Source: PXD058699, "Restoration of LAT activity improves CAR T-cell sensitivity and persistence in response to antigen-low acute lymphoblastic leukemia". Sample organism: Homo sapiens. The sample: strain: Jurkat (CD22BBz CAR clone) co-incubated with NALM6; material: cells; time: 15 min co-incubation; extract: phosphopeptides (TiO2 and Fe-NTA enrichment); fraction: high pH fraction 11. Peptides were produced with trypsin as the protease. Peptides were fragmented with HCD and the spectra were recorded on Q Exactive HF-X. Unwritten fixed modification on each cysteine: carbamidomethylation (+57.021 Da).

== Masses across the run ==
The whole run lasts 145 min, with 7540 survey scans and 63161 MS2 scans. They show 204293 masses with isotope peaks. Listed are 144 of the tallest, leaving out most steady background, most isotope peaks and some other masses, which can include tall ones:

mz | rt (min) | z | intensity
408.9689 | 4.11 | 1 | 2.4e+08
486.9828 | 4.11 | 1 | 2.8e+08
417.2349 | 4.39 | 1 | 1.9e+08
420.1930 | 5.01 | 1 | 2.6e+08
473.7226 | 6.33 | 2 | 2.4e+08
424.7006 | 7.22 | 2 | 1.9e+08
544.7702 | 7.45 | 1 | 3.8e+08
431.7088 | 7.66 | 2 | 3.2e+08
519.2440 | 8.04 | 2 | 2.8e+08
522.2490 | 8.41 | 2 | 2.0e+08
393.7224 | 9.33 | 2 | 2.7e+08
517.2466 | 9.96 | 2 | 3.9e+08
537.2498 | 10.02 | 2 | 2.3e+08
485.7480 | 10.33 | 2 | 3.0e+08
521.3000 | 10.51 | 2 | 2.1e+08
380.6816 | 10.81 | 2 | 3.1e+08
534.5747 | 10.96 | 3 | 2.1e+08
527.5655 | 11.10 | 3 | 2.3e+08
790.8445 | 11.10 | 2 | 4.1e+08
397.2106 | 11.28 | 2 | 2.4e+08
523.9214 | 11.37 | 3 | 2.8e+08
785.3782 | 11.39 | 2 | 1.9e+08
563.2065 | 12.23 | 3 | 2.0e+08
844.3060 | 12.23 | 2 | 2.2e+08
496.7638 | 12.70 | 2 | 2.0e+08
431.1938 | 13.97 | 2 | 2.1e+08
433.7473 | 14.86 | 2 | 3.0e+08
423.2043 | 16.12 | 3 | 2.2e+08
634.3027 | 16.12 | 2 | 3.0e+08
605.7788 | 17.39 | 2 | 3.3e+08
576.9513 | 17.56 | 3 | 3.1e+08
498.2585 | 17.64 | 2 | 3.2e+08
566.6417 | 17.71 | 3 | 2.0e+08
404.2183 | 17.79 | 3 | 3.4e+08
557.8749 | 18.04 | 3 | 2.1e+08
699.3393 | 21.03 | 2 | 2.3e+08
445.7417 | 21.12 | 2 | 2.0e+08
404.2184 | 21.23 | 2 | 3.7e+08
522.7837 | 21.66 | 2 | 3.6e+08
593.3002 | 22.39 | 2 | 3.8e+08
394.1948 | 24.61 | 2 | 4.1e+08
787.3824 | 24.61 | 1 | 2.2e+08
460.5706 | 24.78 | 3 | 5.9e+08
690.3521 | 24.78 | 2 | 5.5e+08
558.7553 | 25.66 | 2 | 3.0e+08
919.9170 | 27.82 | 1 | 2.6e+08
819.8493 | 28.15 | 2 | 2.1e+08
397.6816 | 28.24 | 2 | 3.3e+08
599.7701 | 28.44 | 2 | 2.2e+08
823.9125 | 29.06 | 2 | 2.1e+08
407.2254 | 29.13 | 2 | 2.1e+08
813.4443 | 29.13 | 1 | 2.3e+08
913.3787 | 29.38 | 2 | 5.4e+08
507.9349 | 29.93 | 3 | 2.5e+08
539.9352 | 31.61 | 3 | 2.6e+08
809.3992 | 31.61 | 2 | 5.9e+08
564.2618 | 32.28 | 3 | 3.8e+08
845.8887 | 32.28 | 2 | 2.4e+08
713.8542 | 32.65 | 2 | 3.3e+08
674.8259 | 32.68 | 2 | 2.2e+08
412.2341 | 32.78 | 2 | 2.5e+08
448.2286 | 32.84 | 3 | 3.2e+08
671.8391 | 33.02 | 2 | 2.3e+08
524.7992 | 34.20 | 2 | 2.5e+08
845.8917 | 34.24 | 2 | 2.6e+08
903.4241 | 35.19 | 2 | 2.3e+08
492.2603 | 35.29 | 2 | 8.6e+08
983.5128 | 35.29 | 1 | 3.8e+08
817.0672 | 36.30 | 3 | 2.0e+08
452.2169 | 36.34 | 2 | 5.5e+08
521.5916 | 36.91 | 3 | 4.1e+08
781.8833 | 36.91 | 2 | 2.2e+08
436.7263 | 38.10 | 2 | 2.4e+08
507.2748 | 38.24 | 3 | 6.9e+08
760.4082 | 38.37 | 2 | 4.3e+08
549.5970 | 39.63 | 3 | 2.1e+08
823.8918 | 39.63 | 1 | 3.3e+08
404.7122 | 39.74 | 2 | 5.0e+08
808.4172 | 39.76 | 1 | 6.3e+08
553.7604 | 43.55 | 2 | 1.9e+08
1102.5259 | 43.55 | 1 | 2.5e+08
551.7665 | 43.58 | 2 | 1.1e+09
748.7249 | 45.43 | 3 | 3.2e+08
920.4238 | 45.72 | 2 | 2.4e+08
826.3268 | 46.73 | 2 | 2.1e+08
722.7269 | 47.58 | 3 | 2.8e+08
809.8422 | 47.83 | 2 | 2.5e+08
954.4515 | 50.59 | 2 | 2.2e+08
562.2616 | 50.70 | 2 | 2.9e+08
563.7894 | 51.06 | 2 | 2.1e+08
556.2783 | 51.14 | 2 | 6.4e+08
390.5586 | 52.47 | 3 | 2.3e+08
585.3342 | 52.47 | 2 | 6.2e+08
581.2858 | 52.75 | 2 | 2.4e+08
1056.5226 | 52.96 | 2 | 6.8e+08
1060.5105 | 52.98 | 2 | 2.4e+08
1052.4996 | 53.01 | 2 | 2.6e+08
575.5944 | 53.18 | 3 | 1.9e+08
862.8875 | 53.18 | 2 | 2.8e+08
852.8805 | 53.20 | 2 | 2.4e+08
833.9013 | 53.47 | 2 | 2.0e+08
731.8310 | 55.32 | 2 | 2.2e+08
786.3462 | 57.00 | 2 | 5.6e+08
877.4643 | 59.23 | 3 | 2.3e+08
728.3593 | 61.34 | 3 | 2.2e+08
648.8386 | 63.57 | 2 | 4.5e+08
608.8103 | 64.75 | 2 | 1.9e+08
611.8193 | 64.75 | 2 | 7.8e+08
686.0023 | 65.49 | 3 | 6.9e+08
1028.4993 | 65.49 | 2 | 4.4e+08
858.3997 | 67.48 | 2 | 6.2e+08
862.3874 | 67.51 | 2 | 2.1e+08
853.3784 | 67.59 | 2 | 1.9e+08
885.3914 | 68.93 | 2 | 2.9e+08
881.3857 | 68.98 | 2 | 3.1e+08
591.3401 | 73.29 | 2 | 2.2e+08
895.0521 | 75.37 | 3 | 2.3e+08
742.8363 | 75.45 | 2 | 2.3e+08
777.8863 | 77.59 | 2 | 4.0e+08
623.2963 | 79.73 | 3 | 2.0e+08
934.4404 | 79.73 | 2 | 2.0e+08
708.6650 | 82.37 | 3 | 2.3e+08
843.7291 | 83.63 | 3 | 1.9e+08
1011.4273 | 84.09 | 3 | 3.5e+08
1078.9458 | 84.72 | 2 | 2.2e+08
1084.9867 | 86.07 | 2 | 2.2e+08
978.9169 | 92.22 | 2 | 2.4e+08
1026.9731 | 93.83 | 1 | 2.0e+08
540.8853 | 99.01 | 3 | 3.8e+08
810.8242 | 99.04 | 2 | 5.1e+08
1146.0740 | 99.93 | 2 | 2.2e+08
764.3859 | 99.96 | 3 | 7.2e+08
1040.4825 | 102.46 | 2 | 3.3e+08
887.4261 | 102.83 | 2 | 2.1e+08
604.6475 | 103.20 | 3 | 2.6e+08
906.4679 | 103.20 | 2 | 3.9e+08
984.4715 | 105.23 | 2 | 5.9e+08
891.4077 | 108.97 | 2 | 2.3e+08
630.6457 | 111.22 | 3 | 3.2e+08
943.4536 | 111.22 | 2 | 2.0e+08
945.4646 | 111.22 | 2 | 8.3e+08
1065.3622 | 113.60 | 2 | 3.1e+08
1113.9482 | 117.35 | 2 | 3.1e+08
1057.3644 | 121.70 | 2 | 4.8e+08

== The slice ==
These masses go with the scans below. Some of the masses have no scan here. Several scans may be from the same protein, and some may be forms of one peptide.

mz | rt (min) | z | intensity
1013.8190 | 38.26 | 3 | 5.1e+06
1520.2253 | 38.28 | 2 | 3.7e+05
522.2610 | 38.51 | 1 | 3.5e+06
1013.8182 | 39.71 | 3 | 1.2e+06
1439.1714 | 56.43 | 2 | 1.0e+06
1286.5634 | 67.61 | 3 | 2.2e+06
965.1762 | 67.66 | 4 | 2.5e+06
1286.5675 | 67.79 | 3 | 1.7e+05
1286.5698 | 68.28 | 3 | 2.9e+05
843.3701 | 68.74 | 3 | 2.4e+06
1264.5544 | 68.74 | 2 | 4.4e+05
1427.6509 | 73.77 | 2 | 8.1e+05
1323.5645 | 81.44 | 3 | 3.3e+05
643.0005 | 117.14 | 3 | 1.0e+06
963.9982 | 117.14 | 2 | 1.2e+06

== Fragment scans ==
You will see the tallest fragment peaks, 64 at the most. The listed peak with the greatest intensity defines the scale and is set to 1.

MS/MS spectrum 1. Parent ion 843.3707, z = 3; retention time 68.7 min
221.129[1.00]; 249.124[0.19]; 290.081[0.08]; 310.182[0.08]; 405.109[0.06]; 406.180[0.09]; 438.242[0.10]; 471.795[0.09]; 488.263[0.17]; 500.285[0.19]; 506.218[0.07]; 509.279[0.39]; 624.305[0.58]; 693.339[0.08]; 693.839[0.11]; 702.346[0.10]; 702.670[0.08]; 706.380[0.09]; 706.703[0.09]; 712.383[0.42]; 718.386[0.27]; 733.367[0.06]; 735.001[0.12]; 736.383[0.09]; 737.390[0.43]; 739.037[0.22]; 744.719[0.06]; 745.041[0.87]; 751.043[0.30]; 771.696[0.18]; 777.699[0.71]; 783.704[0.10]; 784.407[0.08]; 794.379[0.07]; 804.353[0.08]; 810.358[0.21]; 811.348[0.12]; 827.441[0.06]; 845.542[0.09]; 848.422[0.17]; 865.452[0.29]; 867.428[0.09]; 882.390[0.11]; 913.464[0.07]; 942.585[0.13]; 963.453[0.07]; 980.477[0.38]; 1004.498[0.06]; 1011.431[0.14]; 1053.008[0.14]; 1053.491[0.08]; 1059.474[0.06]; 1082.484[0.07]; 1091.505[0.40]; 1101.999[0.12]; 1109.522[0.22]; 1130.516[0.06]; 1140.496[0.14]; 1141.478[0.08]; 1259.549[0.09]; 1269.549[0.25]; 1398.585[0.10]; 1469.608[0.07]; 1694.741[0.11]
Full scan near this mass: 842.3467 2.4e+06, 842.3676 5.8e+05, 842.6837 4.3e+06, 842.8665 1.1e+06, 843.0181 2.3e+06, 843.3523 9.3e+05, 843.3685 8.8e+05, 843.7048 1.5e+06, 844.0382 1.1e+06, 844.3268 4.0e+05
Explained peaks: y2 +ER[+6.0201] = 310.182, y3 +Q = 438.242, y4 +A = 509.279, y5 +D = 624.305, y6 +L = 737.390, y7 +Q = 865.452, y8 +D = 980.477, y9 +E = 1109.522, y10 +C = 1269.549, y11 +E = 1398.585, y14 +PQA = 1694.741, y19^2 = 1140.496, b2 +TF = 249.124, b9 = 1059.474, b10 +A = 1130.516, b11 +E = 1259.549, y7-17 = 848.422, y8-17 = 963.453, y9-18 = 1091.505, y15-98^2 = 882.390, b7-98 = 736.383, a2 = 221.129, int EC = 290.081, int CED = 405.109
Proposed peptides:
1. TFPLAHS[+79.9663]PQAECEDQLDAQER[+6.0201] [0.99]

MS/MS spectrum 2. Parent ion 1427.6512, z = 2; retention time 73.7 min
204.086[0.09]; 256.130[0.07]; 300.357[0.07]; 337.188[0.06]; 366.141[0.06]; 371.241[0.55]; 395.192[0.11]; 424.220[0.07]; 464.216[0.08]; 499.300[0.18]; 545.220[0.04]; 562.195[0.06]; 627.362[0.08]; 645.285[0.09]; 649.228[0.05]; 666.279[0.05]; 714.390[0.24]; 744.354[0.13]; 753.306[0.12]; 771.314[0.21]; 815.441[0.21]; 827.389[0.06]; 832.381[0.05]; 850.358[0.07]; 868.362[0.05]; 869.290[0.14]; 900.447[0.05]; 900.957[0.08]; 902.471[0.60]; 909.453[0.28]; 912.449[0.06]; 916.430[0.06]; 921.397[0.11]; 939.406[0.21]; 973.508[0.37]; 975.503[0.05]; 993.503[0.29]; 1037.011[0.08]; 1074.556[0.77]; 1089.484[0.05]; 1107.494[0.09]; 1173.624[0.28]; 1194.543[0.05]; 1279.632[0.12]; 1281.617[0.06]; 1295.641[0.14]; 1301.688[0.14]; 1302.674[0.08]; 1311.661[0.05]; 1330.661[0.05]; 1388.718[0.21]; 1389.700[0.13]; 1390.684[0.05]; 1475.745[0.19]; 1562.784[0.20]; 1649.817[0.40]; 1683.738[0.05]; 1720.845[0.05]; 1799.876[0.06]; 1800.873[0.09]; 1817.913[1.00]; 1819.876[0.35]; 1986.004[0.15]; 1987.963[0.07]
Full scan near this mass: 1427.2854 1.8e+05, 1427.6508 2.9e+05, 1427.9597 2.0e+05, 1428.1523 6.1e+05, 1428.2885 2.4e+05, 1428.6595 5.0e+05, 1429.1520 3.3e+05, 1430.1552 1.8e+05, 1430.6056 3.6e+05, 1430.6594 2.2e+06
Explained peaks: y3 +PVR = 371.241, y4 +Q = 499.300, y5 +Q = 627.362, y6 +S = 714.390, y7 +T = 815.441, y8 +S = 902.471, y9 +A = 973.508, y10 +T = 1074.556, y11 +V = 1173.624, y12 +Q = 1301.688, y13 +S = 1388.718, y14 +S = 1475.745, y15 +S = 1562.784, y16 +S = 1649.817, y17 +A = 1720.845, y18 +P = 1817.913, y18^2 = 909.453, y20 +PA = 1986.004, y20^2 = 993.503, y21^2 +S = 1037.011, b8 = 869.290, y18-18 = 1799.876, y18-17 = 1800.873, y18-18^2 = 900.447, b4-98 = 395.192, b5-18 = 562.195, b6-18 = 649.228, b8-98 = 771.314, b9-98 = 868.362, b10-98 = 939.406, b12-98 = 1107.494, b13-98 = 1194.543, int SPA = 256.130, int PAPA = 337.188, int PAPAS = 424.220, y18-18^2 isotope = 900.957
Proposed peptides:
1. [-17.0265]-QLS[+79.9663]TSSDSPAPASSSSQVTASTSQQPVR [0.50]
2. [-17.0265]-QLSTS[+79.9663]SDSPAPASSSSQVTASTSQQPVR [0.20]
3. [-17.0265]-QLST[+79.9663]SSDSPAPASSSSQVTASTSQQPVR [0.15]
4. [-17.0265]-QLSTSS[+79.9663]DSPAPASSSSQVTASTSQQPVR [0.05]
Positional isomers that this scan does not fully resolve.

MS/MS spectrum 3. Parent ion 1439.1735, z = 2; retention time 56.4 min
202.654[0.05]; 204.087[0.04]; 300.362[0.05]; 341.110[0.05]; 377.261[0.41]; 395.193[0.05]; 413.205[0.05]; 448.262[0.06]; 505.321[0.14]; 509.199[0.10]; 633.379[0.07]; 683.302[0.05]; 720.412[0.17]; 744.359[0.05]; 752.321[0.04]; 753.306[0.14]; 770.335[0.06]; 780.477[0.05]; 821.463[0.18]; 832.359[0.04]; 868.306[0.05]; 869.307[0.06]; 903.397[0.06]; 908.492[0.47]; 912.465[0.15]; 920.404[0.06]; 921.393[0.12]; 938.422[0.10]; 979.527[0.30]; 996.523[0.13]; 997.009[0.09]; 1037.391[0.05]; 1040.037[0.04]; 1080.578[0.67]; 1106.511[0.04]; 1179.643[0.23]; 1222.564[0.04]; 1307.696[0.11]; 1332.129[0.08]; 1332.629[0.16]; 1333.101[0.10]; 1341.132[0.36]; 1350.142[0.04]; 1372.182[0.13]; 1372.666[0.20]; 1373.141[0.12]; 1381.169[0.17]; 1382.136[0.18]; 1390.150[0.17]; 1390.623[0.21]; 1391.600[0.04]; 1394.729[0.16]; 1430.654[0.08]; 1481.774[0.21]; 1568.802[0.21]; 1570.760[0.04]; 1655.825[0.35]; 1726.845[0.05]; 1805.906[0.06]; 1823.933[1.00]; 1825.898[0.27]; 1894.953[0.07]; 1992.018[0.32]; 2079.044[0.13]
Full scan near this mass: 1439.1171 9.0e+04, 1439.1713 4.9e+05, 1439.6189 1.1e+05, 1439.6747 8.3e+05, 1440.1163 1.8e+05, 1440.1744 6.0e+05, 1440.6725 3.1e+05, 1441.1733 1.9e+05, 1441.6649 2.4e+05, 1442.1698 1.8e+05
Explained peaks: y3 +PVR[+6.0201] = 377.261, y4 +Q = 505.321, y5 +Q = 633.379, y6 +S = 720.412, y7 +T = 821.463, y8 +S = 908.492, y9 +A = 979.527, y10 +T = 1080.578, y11 +V = 1179.643, y12 +Q = 1307.696, y13 +S = 1394.729, y14 +S = 1481.774, y15 +S = 1568.802, y16 +S = 1655.825, y17 +A = 1726.845, y18 +P = 1823.933, y18^2 = 912.465, y19 +A = 1894.953, y20 +P = 1992.018, y20^2 = 996.523, y21 +S = 2079.044, y21^2 = 1040.037, y18-18 = 1805.906, b4-17 = 413.205, b8-18 = 868.306, b8-17 = 869.307, b10-17 = 1037.391, precursor-17^2 = 1430.654
Proposed peptides:
1. QLSTS[+79.9663]SDSPAPASSSSQVTASTSQQPVR[+6.0201] [0.55]
2. QLSTSS[+79.9663]DSPAPASSSSQVTASTSQQPVR[+6.0201] [0.30]
3. QLS[+79.9663]TSSDSPAPASSSSQVTASTSQQPVR[+6.0201] [0.05]
Positional isomers that this scan does not fully resolve.

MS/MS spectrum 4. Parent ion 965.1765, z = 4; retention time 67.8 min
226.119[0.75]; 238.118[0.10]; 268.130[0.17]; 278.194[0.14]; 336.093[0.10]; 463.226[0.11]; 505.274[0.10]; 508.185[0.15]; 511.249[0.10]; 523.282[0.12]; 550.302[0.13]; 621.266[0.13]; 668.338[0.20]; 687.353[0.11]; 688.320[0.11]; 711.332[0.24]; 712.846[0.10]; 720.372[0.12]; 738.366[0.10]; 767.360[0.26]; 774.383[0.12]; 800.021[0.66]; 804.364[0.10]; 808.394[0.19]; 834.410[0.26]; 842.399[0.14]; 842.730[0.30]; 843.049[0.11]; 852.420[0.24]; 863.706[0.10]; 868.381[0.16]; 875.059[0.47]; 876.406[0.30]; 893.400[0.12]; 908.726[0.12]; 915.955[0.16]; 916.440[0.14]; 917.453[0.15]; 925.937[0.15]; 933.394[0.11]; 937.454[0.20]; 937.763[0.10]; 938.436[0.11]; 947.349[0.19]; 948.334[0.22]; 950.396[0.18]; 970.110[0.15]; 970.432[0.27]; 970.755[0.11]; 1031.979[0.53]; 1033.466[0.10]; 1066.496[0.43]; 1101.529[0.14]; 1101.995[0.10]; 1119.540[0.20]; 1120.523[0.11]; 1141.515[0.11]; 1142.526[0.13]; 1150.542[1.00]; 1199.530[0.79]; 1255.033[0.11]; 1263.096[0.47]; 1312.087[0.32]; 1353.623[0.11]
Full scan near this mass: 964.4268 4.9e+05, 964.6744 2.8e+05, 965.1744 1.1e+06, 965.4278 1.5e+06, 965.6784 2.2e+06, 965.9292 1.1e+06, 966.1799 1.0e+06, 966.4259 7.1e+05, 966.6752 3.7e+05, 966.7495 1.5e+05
Explained peaks: y2 +PR[+6.0201] = 278.194, y5 +GQS = 550.302, y6 +H = 687.353, y7 +S = 774.383, y8 +Y = 937.454, y9 +E = 1066.496, y12 +SLS = 1353.623, y16^2 = 876.406, y17^2 +V = 925.937, y19^2 +PD = 1031.979, y19^3 = 688.320, y22^2 +PAS[+79.9663] = 1199.530, y22^3 = 800.021, y24^2 +PQ = 1312.087, y24^3 = 875.059, y25^3 +T = 908.726, y26^3 +S = 937.763, y27^3 +P = 970.110, b4 = 508.185, b5 +L = 621.266, b9 = 950.396, y21-98^2 = 1101.995, y22-98^2 = 1150.542, y23-17^2 = 1255.033, y24-98^2 = 1263.096, b5-98 = 523.282, b8-98 = 738.366, b9-98 = 852.420, int PQ = 226.119, int PAS[+79.9663] = 336.093, int PSTPQ = 511.249
Proposed peptides:
1. TT[+79.9663]PQLGSANPSTPQPAS[+79.9663]PDVSSSHSLSEYSHGQSPR[+6.0201] [0.70]
2. T[+79.9663]TPQLGSANPSTPQPAS[+79.9663]PDVSSSHSLSEYSHGQSPR[+6.0201] [0.25]
Positional isomers that this scan does not fully resolve.

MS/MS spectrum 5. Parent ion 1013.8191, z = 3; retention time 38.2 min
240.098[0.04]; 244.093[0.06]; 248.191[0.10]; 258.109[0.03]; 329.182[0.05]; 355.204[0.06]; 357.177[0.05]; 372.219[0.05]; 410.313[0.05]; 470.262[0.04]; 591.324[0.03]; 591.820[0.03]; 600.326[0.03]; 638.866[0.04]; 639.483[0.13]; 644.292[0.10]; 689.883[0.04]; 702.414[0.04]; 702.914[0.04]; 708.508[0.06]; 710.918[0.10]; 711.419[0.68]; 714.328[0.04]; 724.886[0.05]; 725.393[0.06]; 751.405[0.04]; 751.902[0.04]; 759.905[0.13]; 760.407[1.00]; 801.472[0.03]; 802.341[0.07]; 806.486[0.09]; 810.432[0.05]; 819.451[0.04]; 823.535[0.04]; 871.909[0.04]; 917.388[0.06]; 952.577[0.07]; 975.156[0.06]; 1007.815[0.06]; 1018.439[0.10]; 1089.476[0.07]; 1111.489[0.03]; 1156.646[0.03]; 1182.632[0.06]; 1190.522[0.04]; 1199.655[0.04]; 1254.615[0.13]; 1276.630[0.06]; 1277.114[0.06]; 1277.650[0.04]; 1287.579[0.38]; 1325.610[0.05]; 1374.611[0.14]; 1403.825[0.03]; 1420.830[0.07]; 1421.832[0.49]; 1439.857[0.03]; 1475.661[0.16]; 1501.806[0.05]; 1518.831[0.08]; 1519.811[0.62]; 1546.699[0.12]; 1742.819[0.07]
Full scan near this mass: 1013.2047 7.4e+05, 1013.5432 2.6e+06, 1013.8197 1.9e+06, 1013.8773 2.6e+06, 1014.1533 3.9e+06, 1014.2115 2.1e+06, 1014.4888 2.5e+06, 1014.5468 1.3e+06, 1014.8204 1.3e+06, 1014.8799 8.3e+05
Explained peaks: y3 +SSR[+6.0201] = 355.204, y9 = 917.388, y10 +T = 1018.439, y11 +A = 1089.476, y12 +T = 1190.522, y13 +P = 1287.579, y13^2 = 644.292, y14 +S = 1374.611, y15 +T = 1475.661, y16 +A = 1546.699, y18 +PV = 1742.819, y18^2 = 871.909, y26^2 = 1325.610, b2 +QE = 258.109, y26-98^2 = 1276.630, b2-18 = 240.098, b3-18 = 372.219, b7-18 = 801.472, b11-98 = 1199.655, b11-98^2 = 600.326, precursor-18^3 = 1007.815, int ATSP = 357.177
Proposed peptides:
1. QEK[+4.0251]PAEK[+4.0251]PAET[+79.9663]PVATSPTATDSTSGDSSR[+6.0201] [0.90]

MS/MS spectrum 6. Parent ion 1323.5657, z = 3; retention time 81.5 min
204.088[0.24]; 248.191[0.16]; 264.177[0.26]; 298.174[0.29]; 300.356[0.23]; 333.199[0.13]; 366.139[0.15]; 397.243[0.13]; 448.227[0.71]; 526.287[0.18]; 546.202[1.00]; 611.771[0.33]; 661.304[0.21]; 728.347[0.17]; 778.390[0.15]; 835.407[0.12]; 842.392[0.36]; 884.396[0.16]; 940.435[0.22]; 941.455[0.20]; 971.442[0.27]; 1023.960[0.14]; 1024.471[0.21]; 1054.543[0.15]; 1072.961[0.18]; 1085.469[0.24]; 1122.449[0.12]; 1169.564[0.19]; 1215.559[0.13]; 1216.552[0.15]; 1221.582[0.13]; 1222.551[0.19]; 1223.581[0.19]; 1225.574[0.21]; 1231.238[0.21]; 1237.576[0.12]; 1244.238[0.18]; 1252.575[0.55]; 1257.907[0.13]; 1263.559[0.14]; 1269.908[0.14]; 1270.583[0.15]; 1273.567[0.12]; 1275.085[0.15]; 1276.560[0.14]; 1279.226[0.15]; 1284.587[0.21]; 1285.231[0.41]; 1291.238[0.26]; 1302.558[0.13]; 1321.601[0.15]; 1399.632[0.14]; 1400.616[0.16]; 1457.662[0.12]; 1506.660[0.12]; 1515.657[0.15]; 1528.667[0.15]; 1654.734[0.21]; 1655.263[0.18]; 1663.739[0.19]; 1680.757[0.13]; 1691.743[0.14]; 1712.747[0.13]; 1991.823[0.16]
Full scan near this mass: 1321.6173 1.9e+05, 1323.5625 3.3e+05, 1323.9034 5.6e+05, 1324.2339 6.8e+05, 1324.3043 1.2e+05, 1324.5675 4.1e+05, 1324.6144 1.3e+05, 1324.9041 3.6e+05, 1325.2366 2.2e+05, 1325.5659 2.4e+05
Explained peaks: y2 +M[+15.9949]K[+4.0251] = 298.174, y3 +V = 397.243, y4 +E = 526.287, y6 +SD = 728.347, y7 +N = 842.392, y8 +V = 941.455, y9 +L = 1054.543, y10 +D = 1169.564, y11 +D = 1284.587, y12 +D = 1399.632, y13 +E = 1528.667, y14 +Y = 1691.743, y17 +GEN = 1991.823, y30^2 = 1663.739, b2 +R[+6.0201]T = 264.177, b4 +S[+79.9663]D = 546.202, b9 = 971.442, b10 +N = 1085.469, b11 +H = 1222.551, b11^2 = 611.771, b12 +V = 1321.601, b12^2 = 661.304, y7-64 = 778.390, y30-18^2 = 1654.734, b3-98 = 333.199, b4-98 = 448.227, b18-98^2 = 940.435
Proposed peptides:
1. R[+6.0201]TS[+79.9663]DPSAAVNHVSS[+79.9663]TTSLGENYEDDDLVNSDEVM[+15.9949]K[+4.0251] [0.25]
2. R[+6.0201]TS[+79.9663]DPSAAVNHVSSTTS[+79.9663]LGENYEDDDLVNSDEVM[+15.9949]K[+4.0251] [0.15]
3. R[+6.0201]TS[+79.9663]DPSAAVNHVS[+79.9663]STTSLGENYEDDDLVNSDEVM[+15.9949]K[+4.0251] [0.15]
4. R[+6.0201]TS[+79.9663]DPSAAVNHVSST[+79.9663]TSLGENYEDDDLVNSDEVM[+15.9949]K[+4.0251] [0.15]
Positional isomers that this scan does not fully resolve.

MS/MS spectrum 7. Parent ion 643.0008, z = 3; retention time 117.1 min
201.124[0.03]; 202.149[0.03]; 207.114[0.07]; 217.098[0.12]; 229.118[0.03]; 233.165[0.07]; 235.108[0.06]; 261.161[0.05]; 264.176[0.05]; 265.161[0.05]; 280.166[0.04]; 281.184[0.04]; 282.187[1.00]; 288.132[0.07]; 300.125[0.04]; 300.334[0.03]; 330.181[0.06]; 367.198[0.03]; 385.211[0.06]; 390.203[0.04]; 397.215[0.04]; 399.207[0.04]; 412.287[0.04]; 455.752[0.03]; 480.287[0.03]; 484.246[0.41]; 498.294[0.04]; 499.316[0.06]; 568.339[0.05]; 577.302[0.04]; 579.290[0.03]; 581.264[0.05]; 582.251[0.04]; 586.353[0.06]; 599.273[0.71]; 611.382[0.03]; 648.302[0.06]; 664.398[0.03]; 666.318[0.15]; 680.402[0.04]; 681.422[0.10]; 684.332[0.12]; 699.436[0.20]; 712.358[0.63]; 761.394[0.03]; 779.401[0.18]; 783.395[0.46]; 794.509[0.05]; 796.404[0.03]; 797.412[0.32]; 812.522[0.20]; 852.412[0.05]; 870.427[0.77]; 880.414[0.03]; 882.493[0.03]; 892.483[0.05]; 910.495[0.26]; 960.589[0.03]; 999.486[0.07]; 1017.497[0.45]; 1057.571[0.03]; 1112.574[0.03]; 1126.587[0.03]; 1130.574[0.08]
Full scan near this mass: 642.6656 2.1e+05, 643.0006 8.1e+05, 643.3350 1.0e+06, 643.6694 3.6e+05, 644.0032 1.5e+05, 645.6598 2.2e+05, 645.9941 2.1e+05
Explained peaks: y2 +TR[+6.0201] = 282.187, y3 +D = 397.215, y4 +S = 484.246, y5 +D = 599.273, y6 +L = 712.358, y7 +A = 783.395, y8 +S = 870.427, y9 +F = 1017.497, y10 +L = 1130.574, b2 +K[+4.0251]S[+79.9663] = 300.125, b6 = 684.332, b7 +I = 797.412, b7^2 = 399.207, b8 +L = 910.495, b8^2 = 455.752, b9 +F = 1057.571, y2-18 = 264.176, y2-17 = 265.161, y5-18 = 581.264, y5-17 = 582.251, y8-18 = 852.412, y9-18 = 999.486, y10-18 = 1112.574, b2-98 = 202.149, b4-98 = 412.287, b5-98 = 499.316, b5-18 = 579.290, b6-98 = 586.353, b6-18 = 666.318, b7-98 = 699.436, b7-18 = 779.401, b7-18^2 = 390.203, b8-98 = 812.522, b8-18 = 892.483, b10-18 = 1126.587, int LS = 201.124, int FS-28 = 207.114, int FS-18 = 217.098, int LD = 229.118, int LF-28 = 233.165, int FS = 235.108, int LF = 261.161, int PLSS = 385.211, int PLSSI = 498.294
Proposed peptides:
1. K[+4.0251]S[+79.9663]PLSSILFSALDSDTR[+6.0201] [0.98]

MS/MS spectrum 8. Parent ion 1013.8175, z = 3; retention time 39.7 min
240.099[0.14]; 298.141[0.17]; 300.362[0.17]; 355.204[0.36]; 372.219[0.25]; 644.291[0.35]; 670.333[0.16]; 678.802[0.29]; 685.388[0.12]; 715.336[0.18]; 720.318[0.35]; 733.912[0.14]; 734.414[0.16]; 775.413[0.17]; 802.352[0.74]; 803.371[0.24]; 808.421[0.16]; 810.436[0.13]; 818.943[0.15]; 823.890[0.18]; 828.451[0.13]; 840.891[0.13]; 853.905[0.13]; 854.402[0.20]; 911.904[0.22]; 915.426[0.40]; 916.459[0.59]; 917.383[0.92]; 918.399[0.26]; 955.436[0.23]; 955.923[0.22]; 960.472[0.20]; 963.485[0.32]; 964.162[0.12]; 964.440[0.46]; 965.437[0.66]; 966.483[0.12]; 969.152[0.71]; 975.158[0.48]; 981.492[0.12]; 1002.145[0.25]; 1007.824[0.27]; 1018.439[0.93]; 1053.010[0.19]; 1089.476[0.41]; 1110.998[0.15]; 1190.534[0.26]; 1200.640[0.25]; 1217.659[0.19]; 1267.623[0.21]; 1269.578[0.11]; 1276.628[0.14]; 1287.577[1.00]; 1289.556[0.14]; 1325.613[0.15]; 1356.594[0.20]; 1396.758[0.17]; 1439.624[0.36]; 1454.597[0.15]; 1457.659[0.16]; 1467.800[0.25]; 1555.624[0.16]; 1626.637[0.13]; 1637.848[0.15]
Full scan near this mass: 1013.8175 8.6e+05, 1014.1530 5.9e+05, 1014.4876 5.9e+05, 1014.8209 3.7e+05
The same precursor as scan 5. A modification may sit on another residue here, which would move the fragments between the two sites. The peaks in common include that scan's y3, y9, y10, y11, y12, y13, y13^2 and y26^2.
Explained peaks: y3 +SSR[+6.0201] = 355.204, y7 = 715.336, y8 +S = 802.352, y9 +D = 917.383, y10 +T = 1018.439, y11 +A = 1089.476, y12 +T = 1190.534, y13 +P = 1287.577, y13^2 = 644.291, y14 +S[+79.9663] = 1454.597, y15 +T = 1555.624, y16 +A = 1626.637, y18^2 +PV = 911.904, y22^2 = 1110.998, y26^2 = 1325.613, b11 = 1217.659, y13-18 = 1269.578, y14-98 = 1356.594, y14-98^2 = 678.802, y15-98 = 1457.659, b2-18 = 240.099, b3-18 = 372.219, b6-17 = 670.333, b11-17 = 1200.640, b13-17 = 1396.758, b14-17 = 1467.800, b14-18^2 = 733.912, b14-17^2 = 734.414, b17-18^2 = 916.459, b20-18^2 = 1053.010, b25-18^2 = 1276.628, precursor-18^3 = 1007.824, int PAE = 298.141
Proposed peptides:
1. QEK[+4.0251]PAEK[+4.0251]PAETPVATS[+79.9663]PTATDSTSGDSSR[+6.0201] [0.98]

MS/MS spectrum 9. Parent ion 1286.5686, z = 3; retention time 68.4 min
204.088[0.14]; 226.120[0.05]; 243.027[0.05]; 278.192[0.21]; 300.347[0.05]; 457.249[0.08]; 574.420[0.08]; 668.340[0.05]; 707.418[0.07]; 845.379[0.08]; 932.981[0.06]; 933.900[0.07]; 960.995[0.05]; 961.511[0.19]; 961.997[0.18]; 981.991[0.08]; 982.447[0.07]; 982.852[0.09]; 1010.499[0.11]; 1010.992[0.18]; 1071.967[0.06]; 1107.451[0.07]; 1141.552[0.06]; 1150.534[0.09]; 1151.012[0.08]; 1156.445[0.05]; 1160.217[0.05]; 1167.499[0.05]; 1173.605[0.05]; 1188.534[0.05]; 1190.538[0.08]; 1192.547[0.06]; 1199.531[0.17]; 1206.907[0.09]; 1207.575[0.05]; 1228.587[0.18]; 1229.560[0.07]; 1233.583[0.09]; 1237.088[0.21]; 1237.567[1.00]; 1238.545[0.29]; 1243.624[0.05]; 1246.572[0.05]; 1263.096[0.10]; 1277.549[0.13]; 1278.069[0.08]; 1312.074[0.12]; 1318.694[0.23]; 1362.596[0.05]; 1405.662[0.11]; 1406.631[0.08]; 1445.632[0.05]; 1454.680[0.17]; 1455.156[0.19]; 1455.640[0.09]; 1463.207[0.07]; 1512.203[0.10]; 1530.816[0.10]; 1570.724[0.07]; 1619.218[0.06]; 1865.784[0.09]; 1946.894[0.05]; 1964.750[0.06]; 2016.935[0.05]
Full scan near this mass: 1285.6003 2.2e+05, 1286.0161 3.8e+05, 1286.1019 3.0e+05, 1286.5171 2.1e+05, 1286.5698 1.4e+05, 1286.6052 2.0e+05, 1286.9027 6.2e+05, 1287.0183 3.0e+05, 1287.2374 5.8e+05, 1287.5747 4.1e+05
Explained peaks: y2 +PR[+6.0201] = 278.192, y19^2 = 1071.967, y21^2 +AS = 1151.012, y22^2 +P = 1199.531, y24^2 +PQ = 1312.074, y25^2 +T = 1362.596, y31^2 = 1619.218, y34^3 +PQL = 1192.547, y22-98^2 = 1150.534, y22-18^2 = 1190.538, y24-98^2 = 1263.096, y27-98^2 = 1405.662, y27-18^2 = 1445.632, b25-98^2 = 1207.575
Proposed peptides:
1. TT[+79.9663]PQLGSANPSTPQPASPDVSSSHSLSEYSHGQS[+79.9663]PR[+6.0201] [0.40]
2. T[+79.9663]TPQLGSANPSTPQPASPDVSSSHSLSEYSHGQS[+79.9663]PR[+6.0201] [0.20]
3. TT[+79.9663]PQLGSANPSTPQPASPDVSSSHSLSEYS[+79.9663]HGQSPR[+6.0201] [0.10]
Positional isomers that this scan does not fully resolve.

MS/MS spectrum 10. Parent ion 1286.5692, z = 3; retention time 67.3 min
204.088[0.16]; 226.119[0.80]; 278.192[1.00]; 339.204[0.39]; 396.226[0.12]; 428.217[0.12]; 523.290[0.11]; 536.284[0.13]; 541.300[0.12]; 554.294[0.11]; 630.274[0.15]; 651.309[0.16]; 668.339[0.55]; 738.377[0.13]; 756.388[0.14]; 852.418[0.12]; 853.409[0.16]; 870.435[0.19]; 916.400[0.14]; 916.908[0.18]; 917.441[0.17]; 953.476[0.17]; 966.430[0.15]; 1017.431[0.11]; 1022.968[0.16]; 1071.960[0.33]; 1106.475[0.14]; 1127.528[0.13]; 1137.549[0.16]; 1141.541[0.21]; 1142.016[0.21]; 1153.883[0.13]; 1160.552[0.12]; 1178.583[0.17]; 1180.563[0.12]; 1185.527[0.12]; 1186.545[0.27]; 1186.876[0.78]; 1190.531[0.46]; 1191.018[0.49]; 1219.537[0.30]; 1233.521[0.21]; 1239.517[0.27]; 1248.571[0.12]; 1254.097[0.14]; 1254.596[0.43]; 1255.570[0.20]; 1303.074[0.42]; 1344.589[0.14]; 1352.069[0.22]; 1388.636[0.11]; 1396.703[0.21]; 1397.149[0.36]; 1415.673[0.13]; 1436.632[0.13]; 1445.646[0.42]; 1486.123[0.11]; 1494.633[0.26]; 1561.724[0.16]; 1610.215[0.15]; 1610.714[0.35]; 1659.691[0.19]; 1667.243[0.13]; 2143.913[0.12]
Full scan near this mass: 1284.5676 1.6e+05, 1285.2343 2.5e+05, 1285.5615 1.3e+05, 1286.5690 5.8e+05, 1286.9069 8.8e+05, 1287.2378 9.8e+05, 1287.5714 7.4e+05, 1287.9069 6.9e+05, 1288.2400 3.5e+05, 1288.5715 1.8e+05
Explained peaks: y2 +PR[+6.0201] = 278.192, y5 +GQS[+79.9663] = 630.274, y8 +YSH = 1017.431, y10 +SE = 1233.521, y16^2 = 916.400, y19^2 +PDV = 1071.960, y22^2 +PAS[+79.9663] = 1239.517, y24^2 +PQ = 1352.069, y27^2 +PST = 1494.633, b4 = 428.217, b5 +L = 541.300, b8 +GSA = 756.388, b9 +N = 870.435, y19-98^2 = 1022.968, y20-98^2 = 1106.475, y22-98^2 = 1190.531, y24-98^2 = 1303.074, y27-98^2 = 1445.646, y27-17^2 = 1486.123, y31-98^2 = 1610.215, b5-18 = 523.290, b8-18 = 738.377, b9-18 = 852.418, b9-17 = 853.409, b12-18 = 1137.549, int PQL = 339.204, int PQLG = 396.226, int PQLGSA = 554.294, y16^2 isotope = 916.908, y31-98^2 isotope = 1610.714
Proposed peptides:
1. TTPQLGSANPSTPQPAS[+79.9663]PDVSSSHSLSEYSHGQS[+79.9663]PR[+6.0201] [0.85]

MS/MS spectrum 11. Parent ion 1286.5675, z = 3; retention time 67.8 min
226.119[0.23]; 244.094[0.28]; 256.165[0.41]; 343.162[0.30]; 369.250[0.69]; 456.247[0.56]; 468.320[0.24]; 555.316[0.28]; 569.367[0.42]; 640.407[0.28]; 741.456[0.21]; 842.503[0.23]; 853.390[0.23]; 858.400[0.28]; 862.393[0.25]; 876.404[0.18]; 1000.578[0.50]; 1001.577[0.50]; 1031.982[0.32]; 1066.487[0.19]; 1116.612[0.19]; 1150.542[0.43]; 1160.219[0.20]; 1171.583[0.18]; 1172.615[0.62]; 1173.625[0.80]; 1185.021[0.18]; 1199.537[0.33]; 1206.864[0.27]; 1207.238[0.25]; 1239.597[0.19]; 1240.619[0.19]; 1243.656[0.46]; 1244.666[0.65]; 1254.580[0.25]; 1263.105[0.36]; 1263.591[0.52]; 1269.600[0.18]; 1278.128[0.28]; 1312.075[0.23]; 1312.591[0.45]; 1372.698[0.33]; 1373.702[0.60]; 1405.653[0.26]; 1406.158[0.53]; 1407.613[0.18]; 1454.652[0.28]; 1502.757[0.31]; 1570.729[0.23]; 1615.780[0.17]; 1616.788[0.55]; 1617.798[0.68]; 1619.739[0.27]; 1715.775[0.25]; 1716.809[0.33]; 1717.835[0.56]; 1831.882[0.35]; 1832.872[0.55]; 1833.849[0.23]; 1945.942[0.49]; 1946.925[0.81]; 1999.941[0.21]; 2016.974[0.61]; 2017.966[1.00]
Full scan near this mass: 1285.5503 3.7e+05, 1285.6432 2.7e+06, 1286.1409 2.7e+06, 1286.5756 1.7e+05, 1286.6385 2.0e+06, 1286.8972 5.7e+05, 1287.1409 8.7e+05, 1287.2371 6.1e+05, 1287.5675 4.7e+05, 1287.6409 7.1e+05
Explained peaks: y9 = 1066.487, y16^2 = 876.404, y19^2 +PDV = 1031.982, y22^2 +PAS[+79.9663] = 1199.537, y24^2 +PQ = 1312.075, y27^2 +PST = 1454.652, y17-18 = 1832.872, y17-17 = 1833.849, y22-98^2 = 1150.542, y24-98^2 = 1263.105, y27-98^2 = 1405.653, y27-98^2 isotope = 1406.158
Proposed peptides:
1. TT[+79.9663]PQLGSANPSTPQPAS[+79.9663]PDVSSSHSLSEYSHGQSPR[+6.0201] [0.30]
2. T[+79.9663]TPQLGSANPSTPQPAS[+79.9663]PDVSSSHSLSEYSHGQSPR[+6.0201] [0.15]
3. TTPQLGS[+79.9663]ANPSTPQPAS[+79.9663]PDVSSSHSLSEYSHGQSPR[+6.0201] [0.10]
Positional isomers that this scan does not fully resolve.

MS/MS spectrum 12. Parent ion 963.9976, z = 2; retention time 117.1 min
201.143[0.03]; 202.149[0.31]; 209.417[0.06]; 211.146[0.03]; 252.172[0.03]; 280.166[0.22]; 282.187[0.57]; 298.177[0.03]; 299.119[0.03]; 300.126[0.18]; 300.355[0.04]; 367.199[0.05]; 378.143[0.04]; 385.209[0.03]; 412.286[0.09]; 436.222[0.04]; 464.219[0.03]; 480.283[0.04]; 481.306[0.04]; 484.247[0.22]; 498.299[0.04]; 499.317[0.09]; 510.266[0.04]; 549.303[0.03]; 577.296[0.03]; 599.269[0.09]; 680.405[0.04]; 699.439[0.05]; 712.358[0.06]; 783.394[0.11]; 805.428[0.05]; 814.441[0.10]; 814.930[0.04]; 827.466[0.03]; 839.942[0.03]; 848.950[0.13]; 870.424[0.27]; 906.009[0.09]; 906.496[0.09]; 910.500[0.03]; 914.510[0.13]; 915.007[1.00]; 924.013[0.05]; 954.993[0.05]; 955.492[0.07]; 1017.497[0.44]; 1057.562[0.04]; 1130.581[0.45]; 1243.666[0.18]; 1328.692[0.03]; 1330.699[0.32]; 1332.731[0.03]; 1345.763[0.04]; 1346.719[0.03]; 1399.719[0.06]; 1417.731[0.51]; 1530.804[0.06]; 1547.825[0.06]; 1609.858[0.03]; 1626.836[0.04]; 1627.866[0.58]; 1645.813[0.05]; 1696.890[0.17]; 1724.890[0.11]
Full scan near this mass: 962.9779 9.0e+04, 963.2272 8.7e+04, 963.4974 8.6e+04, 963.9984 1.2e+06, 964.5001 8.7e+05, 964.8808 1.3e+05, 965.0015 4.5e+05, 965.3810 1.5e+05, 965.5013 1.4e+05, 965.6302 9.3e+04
Same neutral mass as scan 7, at another charge and at about the same time. Shared peaks include that scan's y2, y4, y5, y6, y7, y8, y9 and y10.
Explained peaks: y2 +TR[+6.0201] = 282.187, y4 +SD = 484.247, y5 +D = 599.269, y6 +L = 712.358, y7 +A = 783.394, y8 +S = 870.424, y9 +F = 1017.497, y10 +L = 1130.581, y11 +I = 1243.666, y12 +S = 1330.699, y13 +S = 1417.731, y15 +PL = 1627.866, y15^2 = 814.441, b2 +K[+4.0251]S[+79.9663] = 300.126, b4 +PL = 510.266, b8 = 910.500, b9 +F = 1057.562, b15 = 1645.813, y13-18 = 1399.719, y15-18 = 1609.858, y15-18^2 = 805.428, y16-98 = 1696.890, y16-98^2 = 848.950, b2-98 = 202.149, b4-98 = 412.286, b5-98 = 499.317, b7-98 = 699.439, b13-98 = 1345.763, b15-98 = 1547.825, precursor-98^2 = 915.007, precursor-18^2 = 954.993, precursor-17^2 = 955.492, int PL = 211.146, int PLS-18 = 280.166, int PLS = 298.177, int S[+79.9663]PL = 378.143, int PLSS = 385.209
Proposed peptides:
1. K[+4.0251]S[+79.9663]PLSSILFSALDSDTR[+6.0201] [0.99]

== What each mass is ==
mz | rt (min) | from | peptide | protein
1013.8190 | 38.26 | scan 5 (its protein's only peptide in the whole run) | QEK[+4.0251]PAEK[+4.0251]PAET[+79.9663]PVATSPTATDSTSGDSSR[+6.0201] | RAD23B (rests on one peptide)
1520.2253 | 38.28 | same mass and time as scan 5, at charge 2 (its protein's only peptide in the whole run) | QEK[+4.0251]PAEK[+4.0251]PAET[+79.9663]PVATSPTATDSTSGDSSR[+6.0201] | RAD23B (rests on one peptide)
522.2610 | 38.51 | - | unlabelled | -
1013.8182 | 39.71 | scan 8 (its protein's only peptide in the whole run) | QEK[+4.0251]PAEK[+4.0251]PAETPVATS[+79.9663]PTATDSTSGDSSR[+6.0201] | RAD23B (rests on one peptide)
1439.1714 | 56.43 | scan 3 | QLSTS[+79.9663]SDSPAPASSSSQVTASTSQQPVR[+6.0201] (site uncertain) | KANSL1
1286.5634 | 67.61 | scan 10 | TTPQLGSANPSTPQPAS[+79.9663]PDVSSSHSLSEYSHGQS[+79.9663]PR[+6.0201] | KANSL1
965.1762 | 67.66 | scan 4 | TT[+79.9663]PQLGSANPSTPQPAS[+79.9663]PDVSSSHSLSEYSHGQSPR[+6.0201] (site uncertain) | KANSL1
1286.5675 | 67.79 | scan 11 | TT[+79.9663]PQLGSANPSTPQPAS[+79.9663]PDVSSSHSLSEYSHGQSPR[+6.0201] (only a guess) | KANSL1, if the peptide is right
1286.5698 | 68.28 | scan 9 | TT[+79.9663]PQLGSANPSTPQPASPDVSSSHSLSEYSHGQS[+79.9663]PR[+6.0201] (only a guess) | KANSL1, if the peptide is right
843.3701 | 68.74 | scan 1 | TFPLAHS[+79.9663]PQAECEDQLDAQER[+6.0201] | KANSL1
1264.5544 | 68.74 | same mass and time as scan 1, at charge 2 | TFPLAHS[+79.9663]PQAECEDQLDAQER[+6.0201] | KANSL1
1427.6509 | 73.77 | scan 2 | [-17.0265]-QLS[+79.9663]TSSDSPAPASSSSQVTASTSQQPVR (site uncertain) | KANSL1
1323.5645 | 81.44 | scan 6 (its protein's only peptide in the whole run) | R[+6.0201]TS[+79.9663]DPSAAVNHVSS[+79.9663]TTSLGENYEDDDLVNSDEVM[+15.9949]K[+4.0251] (only a guess) | ATL2, if the peptide is right (rests on one peptide)
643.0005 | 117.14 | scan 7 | K[+4.0251]S[+79.9663]PLSSILFSALDSDTR[+6.0201] | KANSL1
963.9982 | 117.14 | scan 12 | K[+4.0251]S[+79.9663]PLSSILFSALDSDTR[+6.0201] | KANSL1

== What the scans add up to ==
- Scans 1, 2, 3, 4, 7, 10 and 12: 4 peptides of KAT8 regulatory NSL complex subunit 1 (KANSL1, Q7Z3B3). These scans cover residues 267-283, 825-852, 955-990 and 1039-1059 of its 1105 residues. Scans 9 and 11 may belong here too.